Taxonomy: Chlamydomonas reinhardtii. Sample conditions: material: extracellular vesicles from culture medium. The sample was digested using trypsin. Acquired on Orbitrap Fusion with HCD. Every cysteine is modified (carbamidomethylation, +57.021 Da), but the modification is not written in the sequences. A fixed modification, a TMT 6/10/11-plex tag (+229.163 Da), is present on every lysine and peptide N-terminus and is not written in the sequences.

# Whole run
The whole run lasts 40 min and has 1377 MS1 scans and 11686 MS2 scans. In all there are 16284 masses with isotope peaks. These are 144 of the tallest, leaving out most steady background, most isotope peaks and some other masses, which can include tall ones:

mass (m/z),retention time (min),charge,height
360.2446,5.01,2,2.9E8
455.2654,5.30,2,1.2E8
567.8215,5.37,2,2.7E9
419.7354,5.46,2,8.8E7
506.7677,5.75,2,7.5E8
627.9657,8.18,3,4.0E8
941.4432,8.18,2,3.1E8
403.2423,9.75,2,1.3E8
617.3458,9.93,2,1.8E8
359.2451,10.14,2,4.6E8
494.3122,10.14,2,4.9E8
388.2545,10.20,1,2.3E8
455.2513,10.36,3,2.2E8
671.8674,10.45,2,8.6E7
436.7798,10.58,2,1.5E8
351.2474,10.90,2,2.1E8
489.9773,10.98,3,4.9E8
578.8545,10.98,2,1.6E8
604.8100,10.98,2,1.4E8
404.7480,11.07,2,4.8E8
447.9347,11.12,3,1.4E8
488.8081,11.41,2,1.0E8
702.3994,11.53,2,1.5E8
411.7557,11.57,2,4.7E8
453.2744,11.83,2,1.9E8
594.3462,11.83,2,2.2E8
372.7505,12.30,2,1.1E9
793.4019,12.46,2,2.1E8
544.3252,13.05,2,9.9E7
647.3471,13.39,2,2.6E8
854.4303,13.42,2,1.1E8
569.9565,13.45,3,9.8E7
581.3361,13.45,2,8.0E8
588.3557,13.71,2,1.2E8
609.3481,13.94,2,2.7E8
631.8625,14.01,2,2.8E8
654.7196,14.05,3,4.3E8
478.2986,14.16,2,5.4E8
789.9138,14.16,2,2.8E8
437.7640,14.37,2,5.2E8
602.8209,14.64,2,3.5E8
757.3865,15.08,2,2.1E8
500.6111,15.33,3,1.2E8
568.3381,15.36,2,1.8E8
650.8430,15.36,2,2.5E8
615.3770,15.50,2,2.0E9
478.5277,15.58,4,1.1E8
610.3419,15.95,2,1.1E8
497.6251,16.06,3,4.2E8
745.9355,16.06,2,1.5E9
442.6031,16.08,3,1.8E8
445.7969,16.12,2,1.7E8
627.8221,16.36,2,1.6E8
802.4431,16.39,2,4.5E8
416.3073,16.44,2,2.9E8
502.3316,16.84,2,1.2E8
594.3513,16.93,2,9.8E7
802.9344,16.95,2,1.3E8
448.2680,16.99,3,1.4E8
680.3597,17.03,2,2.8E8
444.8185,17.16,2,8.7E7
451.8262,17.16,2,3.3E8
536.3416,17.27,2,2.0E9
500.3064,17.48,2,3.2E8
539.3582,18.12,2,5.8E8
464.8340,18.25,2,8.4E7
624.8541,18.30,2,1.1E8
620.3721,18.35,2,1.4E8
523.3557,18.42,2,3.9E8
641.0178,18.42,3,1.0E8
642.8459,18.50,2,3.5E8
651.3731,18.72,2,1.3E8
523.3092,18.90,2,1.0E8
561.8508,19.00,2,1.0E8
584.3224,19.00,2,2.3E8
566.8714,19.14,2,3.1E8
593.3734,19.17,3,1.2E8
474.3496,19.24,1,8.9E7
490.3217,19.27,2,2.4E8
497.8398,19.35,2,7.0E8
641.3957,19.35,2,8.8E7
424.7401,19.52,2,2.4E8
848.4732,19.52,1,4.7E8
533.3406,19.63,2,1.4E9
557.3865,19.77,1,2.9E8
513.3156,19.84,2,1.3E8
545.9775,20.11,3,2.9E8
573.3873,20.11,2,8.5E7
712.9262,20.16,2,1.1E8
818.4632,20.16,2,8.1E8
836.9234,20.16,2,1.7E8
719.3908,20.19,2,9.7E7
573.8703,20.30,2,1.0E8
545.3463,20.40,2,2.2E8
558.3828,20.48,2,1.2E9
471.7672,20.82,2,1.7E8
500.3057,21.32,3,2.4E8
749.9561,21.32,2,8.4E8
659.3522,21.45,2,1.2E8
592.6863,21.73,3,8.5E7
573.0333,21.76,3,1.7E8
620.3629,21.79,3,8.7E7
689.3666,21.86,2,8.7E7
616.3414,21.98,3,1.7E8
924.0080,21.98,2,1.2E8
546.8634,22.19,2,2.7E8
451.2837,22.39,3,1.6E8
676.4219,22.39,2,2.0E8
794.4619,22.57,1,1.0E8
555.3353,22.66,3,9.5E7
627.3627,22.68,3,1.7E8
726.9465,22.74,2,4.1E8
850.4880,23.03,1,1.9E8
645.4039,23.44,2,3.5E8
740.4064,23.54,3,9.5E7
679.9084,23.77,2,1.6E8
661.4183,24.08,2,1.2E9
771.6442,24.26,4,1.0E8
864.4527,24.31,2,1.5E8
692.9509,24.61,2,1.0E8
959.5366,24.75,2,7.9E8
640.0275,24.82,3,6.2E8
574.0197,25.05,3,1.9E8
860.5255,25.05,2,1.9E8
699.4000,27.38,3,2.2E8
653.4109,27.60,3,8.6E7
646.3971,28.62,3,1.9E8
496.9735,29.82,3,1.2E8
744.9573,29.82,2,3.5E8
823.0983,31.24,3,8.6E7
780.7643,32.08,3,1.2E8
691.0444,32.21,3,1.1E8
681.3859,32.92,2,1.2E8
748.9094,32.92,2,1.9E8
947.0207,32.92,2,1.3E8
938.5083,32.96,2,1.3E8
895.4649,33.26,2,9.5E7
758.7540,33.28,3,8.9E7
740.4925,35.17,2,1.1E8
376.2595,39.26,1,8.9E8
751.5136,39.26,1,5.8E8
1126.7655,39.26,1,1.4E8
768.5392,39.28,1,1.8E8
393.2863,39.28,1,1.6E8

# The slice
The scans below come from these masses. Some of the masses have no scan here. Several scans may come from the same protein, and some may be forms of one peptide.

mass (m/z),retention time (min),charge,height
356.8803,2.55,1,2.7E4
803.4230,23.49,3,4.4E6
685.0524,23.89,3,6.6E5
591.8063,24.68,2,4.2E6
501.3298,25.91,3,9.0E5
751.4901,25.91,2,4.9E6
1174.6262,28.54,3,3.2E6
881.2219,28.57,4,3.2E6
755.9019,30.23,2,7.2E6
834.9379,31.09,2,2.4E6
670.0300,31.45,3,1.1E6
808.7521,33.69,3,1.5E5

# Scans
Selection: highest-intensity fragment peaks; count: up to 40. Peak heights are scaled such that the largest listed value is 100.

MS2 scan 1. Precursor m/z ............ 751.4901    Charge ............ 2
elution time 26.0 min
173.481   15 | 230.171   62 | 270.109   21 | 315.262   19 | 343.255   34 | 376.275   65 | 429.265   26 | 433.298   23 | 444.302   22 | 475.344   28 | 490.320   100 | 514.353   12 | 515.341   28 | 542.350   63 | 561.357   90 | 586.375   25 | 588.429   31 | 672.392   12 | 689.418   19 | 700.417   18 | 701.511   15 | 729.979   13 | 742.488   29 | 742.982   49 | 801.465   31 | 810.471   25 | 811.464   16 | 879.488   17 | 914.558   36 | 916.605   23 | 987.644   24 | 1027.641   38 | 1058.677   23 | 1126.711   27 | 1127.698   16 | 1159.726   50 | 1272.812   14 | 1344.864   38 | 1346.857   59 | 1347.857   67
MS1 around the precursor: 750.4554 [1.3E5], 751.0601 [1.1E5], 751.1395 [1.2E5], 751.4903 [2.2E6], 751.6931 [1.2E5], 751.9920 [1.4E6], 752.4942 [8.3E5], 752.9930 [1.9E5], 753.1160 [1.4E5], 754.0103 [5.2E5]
Matched peaks:
376.275 → y1
230.171 → cleaved tag
1159.726 → y9
742.982 → parent-NH3(2+)
1027.641 → b8
914.558 → b7
343.255 → b1
801.465 → b6
588.429 → y3
742.488 → parent-H2O(2+)
475.344 → y2
515.341 → b3
1126.711 → b9
586.375 → b4
987.644 → y7
916.605 → y6
1058.677 → y8
444.302 → b2
315.262 → a1
700.417 → b5
701.511 → y4
Peptide call: LTAANTIIVK - 0.99
Source protein: Uncharacterized protein (CHLRE_09g392867v5, A0A2K3DCH9)

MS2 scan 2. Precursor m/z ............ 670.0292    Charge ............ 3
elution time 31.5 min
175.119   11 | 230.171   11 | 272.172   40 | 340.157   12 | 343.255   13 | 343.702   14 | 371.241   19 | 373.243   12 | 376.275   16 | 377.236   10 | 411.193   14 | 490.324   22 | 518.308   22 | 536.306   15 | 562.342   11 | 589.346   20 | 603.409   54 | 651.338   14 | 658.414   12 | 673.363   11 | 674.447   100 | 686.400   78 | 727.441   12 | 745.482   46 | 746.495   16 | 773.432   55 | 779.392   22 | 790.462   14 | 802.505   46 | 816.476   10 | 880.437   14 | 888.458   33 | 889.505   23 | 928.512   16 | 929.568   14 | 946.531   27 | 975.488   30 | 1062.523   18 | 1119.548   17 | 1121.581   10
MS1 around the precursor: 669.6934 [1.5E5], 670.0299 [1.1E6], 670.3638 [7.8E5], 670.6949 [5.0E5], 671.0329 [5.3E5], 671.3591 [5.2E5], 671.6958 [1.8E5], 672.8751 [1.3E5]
Matched peaks:
674.447 → b4
686.400 → y6
773.432 → y7
603.409 → b3
745.482 → b5
802.505 → b6
272.172 → y2
888.458 → y8
975.488 → y9
490.324 → b2
518.308 → y4
589.346 → y5
371.241 → y3
1062.523 → y10
1119.548 → y11
343.702 → y6(2+)
175.119 → y1
230.171 → cleaved tag
377.236 → b1
Peptide call: FLLAAGSGSSDSPAFVPR - 0.99
Source protein: Uncharacterized protein (CHLRE_09g392867v5, A0A2K3DCH9)

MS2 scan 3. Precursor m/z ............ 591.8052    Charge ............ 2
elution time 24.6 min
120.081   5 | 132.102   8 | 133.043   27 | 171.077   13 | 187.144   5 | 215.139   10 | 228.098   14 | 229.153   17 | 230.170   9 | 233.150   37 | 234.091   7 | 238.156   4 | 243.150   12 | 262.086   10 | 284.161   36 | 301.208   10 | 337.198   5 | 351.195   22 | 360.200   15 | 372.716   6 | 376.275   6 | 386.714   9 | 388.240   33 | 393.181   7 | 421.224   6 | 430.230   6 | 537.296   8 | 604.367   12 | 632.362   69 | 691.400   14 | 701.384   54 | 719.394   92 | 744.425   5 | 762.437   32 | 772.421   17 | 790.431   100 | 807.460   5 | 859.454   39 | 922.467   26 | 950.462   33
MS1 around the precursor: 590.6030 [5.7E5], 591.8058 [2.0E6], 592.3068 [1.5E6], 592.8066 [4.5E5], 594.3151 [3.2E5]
Matched peaks:
790.431 → b6
719.394 → b5
632.362 → b4
701.384 → b5-H2O
233.150 → y2
950.462 → b7
388.240 → b2
762.437 → a6
133.043 → imm. C(cam)
922.467 → a7
772.421 → b6-H2O
691.400 → a5
604.367 → a4
215.139 → y2-H2O
262.086 → int. CT
301.208 → b1
230.170 → cleaved tag
132.102 → y1
393.181 → y3
234.091 → int. CT-CO
120.081 → imm. F
Peptide call: ASPFSACTL - 0.99
Source protein: Uncharacterized protein (CHLRE_09g392867v5, A0A2K3DCH9)

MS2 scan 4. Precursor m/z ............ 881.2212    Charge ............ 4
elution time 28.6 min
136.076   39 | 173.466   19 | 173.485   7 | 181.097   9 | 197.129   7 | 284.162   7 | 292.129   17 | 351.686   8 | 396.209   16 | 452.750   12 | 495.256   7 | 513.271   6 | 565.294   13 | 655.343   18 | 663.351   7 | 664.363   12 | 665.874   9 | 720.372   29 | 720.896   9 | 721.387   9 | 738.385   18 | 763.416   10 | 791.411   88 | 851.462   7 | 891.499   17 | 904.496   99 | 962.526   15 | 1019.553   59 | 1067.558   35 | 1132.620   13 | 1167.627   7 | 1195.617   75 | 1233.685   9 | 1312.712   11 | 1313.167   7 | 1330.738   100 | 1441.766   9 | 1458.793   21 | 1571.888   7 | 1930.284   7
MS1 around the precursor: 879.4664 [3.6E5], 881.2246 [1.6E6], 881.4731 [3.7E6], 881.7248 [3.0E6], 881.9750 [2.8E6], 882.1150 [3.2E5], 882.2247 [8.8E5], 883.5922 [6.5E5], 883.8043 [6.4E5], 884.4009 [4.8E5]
Matched peaks:
1330.738 → y13
904.496 → b8
791.411 → b7
1195.617 → b10
1019.553 → y10
136.076 → imm. Y
1067.558 → b9
720.372 → b6
1458.793 → y14
292.129 → int. YQ
891.499 → y8
962.526 → y9
565.294 → y5
1132.620 → y11
664.363 → y6
1312.712 → y13-H2O
763.416 → a7
721.387 → y14-NH3(2+)
665.874 → y13(2+)
720.896 → y14-H2O(2+)
1441.766 → y14-NH3
1233.685 → y12
1167.627 → a10
663.351 → b5
197.129 → int. PV
284.162 → int. PVS
1571.888 → y15
513.271 → int. PVSGAT
Peptide call: GTSSTGALYQPVSGATAATIQPTIGAVQVTTSTR - 0.90
Source protein: Uncharacterized protein (CHLRE_09g392867v5, A0A2K3DCH9)

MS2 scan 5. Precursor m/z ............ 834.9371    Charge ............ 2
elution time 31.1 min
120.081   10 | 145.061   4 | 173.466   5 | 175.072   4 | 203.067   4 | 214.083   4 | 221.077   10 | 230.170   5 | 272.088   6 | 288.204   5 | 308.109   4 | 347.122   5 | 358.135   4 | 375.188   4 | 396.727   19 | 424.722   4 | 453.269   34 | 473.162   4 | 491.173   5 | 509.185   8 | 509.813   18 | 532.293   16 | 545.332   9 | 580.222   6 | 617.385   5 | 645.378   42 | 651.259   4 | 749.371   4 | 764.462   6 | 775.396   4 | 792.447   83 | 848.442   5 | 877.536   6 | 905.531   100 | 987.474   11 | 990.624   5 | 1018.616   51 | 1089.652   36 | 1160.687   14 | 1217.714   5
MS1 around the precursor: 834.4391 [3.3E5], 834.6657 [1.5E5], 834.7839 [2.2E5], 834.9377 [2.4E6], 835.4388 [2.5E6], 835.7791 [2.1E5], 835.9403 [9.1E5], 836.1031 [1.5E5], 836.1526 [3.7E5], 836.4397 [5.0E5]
Matched peaks:
905.531 → b6
792.447 → b5
1018.616 → b7
645.378 → b4
1089.652 → b8
532.293 → b3
1160.687 → b9
120.081 → imm. F
221.077 → y2
509.185 → y6
580.222 → y7
877.536 → a6
347.122 → y4-H2O
491.173 → y6-H2O
617.385 → a4
1217.714 → b10
230.170 → cleaved tag
990.624 → a7
145.061 → int. GS
203.067 → y2-H2O
651.259 → y8
175.072 → int. SS
308.109 → y3
Peptide call: SSQLFLLAAGSGSSD - 0.99
Source protein: Uncharacterized protein (CHLRE_09g392867v5, A0A2K3DCH9)

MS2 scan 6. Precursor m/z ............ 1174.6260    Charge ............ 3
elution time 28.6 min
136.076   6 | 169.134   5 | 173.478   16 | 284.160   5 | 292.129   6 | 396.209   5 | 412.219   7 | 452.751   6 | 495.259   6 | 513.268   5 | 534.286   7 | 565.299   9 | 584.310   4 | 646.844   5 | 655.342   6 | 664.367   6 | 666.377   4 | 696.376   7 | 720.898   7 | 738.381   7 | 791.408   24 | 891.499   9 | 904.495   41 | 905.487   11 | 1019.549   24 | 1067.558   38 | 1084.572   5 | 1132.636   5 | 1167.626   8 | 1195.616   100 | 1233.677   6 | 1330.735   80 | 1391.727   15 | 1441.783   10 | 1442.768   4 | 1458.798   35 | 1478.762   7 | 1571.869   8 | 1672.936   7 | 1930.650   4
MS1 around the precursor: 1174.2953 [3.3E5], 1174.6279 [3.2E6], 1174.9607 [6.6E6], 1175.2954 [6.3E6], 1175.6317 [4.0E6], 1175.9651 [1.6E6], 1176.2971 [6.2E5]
Same neutral mass as scan 4, at another charge and at about the same time. The peaks in common include that scan's y6, y8, y10, y11, y12, y13, y14 and y15.
Matched peaks:
1195.616 → b10
1330.735 → y13
904.495 → b8
1067.558 → b9
1458.798 → y14
1019.549 → y10
791.408 → b7
1391.727 → b12
1441.783 → y14-NH3
565.299 → y5
891.499 → y8
1167.626 → a10
1571.869 → y15
720.898 → y14-H2O(2+)
412.219 → int. QPVS
1478.762 → b13
1672.936 → y16
1233.677 → y12
292.129 → int. YQ
664.367 → y6
136.076 → imm. Y
284.160 → int. PVS
513.268 → int. PVSGAT
1132.636 → y11
Peptide call: GTSSTGALYQPVSGATAATIQPTIGAVQVTTSTR - 0.90
Source protein: Uncharacterized protein (CHLRE_09g392867v5, A0A2K3DCH9)

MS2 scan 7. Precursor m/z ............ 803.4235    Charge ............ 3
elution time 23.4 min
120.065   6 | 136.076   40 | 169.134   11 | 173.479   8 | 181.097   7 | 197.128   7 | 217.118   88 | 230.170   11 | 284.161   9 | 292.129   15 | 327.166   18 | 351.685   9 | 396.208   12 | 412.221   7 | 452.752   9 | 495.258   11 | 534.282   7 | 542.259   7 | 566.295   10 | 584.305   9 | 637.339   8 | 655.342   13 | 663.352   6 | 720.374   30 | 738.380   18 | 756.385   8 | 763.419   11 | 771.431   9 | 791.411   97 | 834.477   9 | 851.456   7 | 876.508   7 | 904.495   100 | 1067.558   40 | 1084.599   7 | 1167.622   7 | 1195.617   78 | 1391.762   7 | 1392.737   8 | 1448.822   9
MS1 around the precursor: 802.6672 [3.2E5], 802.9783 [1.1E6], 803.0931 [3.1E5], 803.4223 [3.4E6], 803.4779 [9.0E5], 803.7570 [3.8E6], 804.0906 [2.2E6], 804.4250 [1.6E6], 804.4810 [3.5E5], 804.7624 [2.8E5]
Relative to scan 4, this peptide measures about 1113.61 Da lighter. Recurring here: scan 4's b5, b6, b7, b8, b9 and b10.
Matched peaks:
904.495 → b8
791.411 → b7
217.118 → y2
1195.617 → b10
136.076 → imm. Y
1067.558 → b9
720.374 → b6
327.166 → y3-H2O
292.129 → int. YQ
230.170 → cleaved tag
763.419 → a7
169.134 → int. PV-CO
284.161 → int. PVS
197.128 → int. PV
1167.622 → a10
412.221 → int. QPVS
120.065 → y1
663.352 → b5
Peptide call: GTSSTGALYQPVSGATAATIQPT - 0.90
Source protein: Uncharacterized protein (CHLRE_09g392867v5, A0A2K3DCH9)

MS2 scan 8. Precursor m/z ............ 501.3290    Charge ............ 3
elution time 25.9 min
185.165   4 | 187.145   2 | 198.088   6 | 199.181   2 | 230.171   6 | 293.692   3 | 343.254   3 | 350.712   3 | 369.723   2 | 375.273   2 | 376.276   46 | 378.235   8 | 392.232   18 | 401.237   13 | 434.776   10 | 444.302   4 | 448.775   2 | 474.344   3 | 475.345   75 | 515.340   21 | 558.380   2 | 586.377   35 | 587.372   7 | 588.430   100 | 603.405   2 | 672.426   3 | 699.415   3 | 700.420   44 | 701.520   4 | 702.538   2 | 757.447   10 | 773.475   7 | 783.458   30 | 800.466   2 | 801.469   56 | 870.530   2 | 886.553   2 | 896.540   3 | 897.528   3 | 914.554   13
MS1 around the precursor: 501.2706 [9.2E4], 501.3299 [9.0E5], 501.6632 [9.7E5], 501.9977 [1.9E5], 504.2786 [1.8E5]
The same neutral mass as scan 1, at another charge and at about the same time. Shared peaks include that scan's b4, b5, b6, b7, y1, y2, y3 and y4.
Matched peaks:
588.430 → y3
475.345 → y2
801.469 → b6
376.276 → y1
700.420 → b5
586.377 → b4
783.458 → b6-H2O
515.340 → b3
914.554 → b7
773.475 → a6
230.171 → cleaved tag
701.520 → y4
444.302 → b2
896.540 → b7-H2O
897.528 → b7-NH3
343.254 → b1
672.426 → a5
886.553 → a7
558.380 → a4
Peptide call: LTAANTIIVK - 0.99
Source protein: Uncharacterized protein (CHLRE_09g392867v5, A0A2K3DCH9)

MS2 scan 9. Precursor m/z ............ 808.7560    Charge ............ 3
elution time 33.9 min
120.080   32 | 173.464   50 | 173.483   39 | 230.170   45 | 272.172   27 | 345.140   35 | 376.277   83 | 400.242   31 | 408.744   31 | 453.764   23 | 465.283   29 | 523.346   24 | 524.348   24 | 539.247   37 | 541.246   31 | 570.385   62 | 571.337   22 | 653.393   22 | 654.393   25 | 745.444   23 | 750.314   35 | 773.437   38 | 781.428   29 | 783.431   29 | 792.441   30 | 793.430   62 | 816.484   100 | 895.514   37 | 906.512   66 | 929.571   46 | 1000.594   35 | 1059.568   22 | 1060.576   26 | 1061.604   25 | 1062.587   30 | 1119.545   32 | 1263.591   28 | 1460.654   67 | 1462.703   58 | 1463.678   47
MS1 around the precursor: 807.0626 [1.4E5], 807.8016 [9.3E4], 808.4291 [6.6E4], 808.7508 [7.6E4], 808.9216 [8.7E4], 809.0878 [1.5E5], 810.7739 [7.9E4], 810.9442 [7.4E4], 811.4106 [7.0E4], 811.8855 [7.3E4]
Against scan 2, the neutral mass is about 416.18 Da heavier. Recurring here: that scan's y2, y7 and y11. Shifted by that mass: scan 2's b1 to 793.430 (b5 here), b2 to 906.512 (b6 here).
Matched peaks:
906.512 → b6
793.430 → b5
230.170 → cleaved tag
773.437 → y7
120.080 → imm. F
1119.545 → y11
1263.591 → y13
272.172 → y2
Peptide call: SSQ(+0.98)LFLLAAGSGSSDSPAFVPR - 0.70
Source protein: Uncharacterized protein (CHLRE_09g392867v5, A0A2K3DCH9), if the peptide is right

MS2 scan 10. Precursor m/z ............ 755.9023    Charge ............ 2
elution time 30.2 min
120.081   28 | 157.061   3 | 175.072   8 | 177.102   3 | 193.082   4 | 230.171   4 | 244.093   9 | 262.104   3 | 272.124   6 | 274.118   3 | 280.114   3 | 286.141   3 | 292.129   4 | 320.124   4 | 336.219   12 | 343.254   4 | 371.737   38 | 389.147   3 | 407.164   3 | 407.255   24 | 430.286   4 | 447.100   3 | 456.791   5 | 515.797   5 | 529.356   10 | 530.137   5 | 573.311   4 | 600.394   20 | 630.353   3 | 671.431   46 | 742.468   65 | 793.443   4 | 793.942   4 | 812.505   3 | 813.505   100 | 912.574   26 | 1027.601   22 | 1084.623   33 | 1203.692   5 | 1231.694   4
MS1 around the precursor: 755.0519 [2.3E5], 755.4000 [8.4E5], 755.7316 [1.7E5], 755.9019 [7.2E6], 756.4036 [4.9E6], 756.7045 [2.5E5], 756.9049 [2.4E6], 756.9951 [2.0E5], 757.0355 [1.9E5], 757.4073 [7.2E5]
Matched peaks:
813.505 → b7
742.468 → b6
671.431 → b5
1084.623 → b10
120.081 → imm. F
912.574 → b8
1027.601 → b9
600.394 → b4
529.356 → b3
175.072 → y2-H2O
272.124 → int. VDG
1203.692 → a11
193.082 → y2
292.129 → int. GFS
320.124 → int. DGF
430.286 → b2
230.171 → cleaved tag
343.254 → b1
1231.694 → b11
274.118 → int. GFS-H2O
280.114 → y3
286.141 → int. AVD
262.104 → y3-H2O
Peptide call: LSVAAAAVDGFSSS - 0.99
Source protein: Uncharacterized protein (CHLRE_09g392867v5, A0A2K3DCH9)

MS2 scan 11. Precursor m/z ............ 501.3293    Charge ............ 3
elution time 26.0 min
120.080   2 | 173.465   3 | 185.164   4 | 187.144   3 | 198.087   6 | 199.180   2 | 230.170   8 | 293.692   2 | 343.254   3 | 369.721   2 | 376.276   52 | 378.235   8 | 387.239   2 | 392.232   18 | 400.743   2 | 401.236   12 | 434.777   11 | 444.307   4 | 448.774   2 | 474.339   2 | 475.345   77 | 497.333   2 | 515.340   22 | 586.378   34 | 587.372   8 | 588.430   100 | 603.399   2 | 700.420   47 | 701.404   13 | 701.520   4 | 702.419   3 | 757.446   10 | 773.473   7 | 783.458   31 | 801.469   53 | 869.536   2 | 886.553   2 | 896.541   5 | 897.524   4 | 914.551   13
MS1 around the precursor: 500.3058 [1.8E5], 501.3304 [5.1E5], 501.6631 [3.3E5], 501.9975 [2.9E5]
The same neutral mass as scan 1, in a different charge state and at about the same time. Recurring here: scan 1's b4, b5, b6, b7, y1, y2, y3 and y4.
Matched peaks:
588.430 → y3
475.345 → y2
801.469 → b6
376.276 → y1
700.420 → b5
586.378 → b4
783.458 → b6-H2O
515.340 → b3
914.551 → b7
230.170 → cleaved tag
773.473 → a6
896.541 → b7-H2O
701.520 → y4
444.307 → b2
897.524 → b7-NH3
343.254 → b1
886.553 → a7
497.333 → b3-H2O
Peptide call: LTAANTIIVK - 0.99
Source protein: Uncharacterized protein (CHLRE_09g392867v5, A0A2K3DCH9)

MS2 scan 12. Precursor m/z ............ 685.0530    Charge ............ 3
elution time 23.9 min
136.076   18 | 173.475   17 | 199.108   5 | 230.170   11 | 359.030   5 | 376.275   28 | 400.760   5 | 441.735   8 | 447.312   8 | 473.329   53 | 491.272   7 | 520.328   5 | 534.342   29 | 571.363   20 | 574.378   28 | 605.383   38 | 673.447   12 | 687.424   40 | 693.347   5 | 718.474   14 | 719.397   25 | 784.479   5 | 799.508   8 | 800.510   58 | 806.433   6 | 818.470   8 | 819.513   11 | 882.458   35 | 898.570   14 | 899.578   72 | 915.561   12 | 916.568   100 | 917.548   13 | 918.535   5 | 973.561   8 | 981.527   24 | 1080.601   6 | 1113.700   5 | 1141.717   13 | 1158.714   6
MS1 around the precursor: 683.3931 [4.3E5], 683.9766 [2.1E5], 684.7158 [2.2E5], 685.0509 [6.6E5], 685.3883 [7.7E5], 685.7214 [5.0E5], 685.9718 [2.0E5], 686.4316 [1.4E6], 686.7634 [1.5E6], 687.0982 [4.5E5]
Matched peaks:
473.329 → y2
882.458 → b6
376.275 → y1
574.378 → y3
719.397 → b5
981.527 → b7
136.076 → imm. Y
673.447 → y4
230.170 → cleaved tag
973.561 → y7
1080.601 → b8
784.479 → y5-NH3
Peptide call: M(+15.99)TAGIYVVGDQVTPK - 0.99
Source protein: Uncharacterized protein (CHLRE_09g392867v5, A0A2K3DCH9)

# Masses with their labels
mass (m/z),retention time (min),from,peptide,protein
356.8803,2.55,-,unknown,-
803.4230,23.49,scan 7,GTSSTGALYQPVSGATAATIQPT,Uncharacterized protein (A0A2K3DCH9)
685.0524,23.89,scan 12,M(+15.99)TAGIYVVGDQVTPK,Uncharacterized protein (A0A2K3DCH9)
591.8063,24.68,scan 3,ASPFSACTL,Uncharacterized protein (A0A2K3DCH9)
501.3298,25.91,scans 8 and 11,LTAANTIIVK,Uncharacterized protein (A0A2K3DCH9)
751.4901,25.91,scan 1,LTAANTIIVK,Uncharacterized protein (A0A2K3DCH9)
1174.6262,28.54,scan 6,GTSSTGALYQPVSGATAATIQPTIGAVQVTTSTR,Uncharacterized protein (A0A2K3DCH9)
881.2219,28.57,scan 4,GTSSTGALYQPVSGATAATIQPTIGAVQVTTSTR,Uncharacterized protein (A0A2K3DCH9)
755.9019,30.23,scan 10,LSVAAAAVDGFSSS,Uncharacterized protein (A0A2K3DCH9)
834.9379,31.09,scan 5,SSQLFLLAAGSGSSD,Uncharacterized protein (A0A2K3DCH9)
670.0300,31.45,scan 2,FLLAAGSGSSDSPAFVPR,Uncharacterized protein (A0A2K3DCH9)
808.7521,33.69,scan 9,SSQ(+0.98)LFLLAAGSGSSDSPAFVPR (uncertain),"Uncharacterized protein (A0A2K3DCH9), if the peptide is right"

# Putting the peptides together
- Scans 1, 2, 3, 4, 5, 6, 7, 8, 10, 11 and 12: 8 peptides of Uncharacterized protein (CHLRE_09g392867v5, A0A2K3DCH9). These scans cover residues 470-484, 696-717, 733-756, 772-780 and 905-938 of its 4389 residues. Scan 9 may belong here too.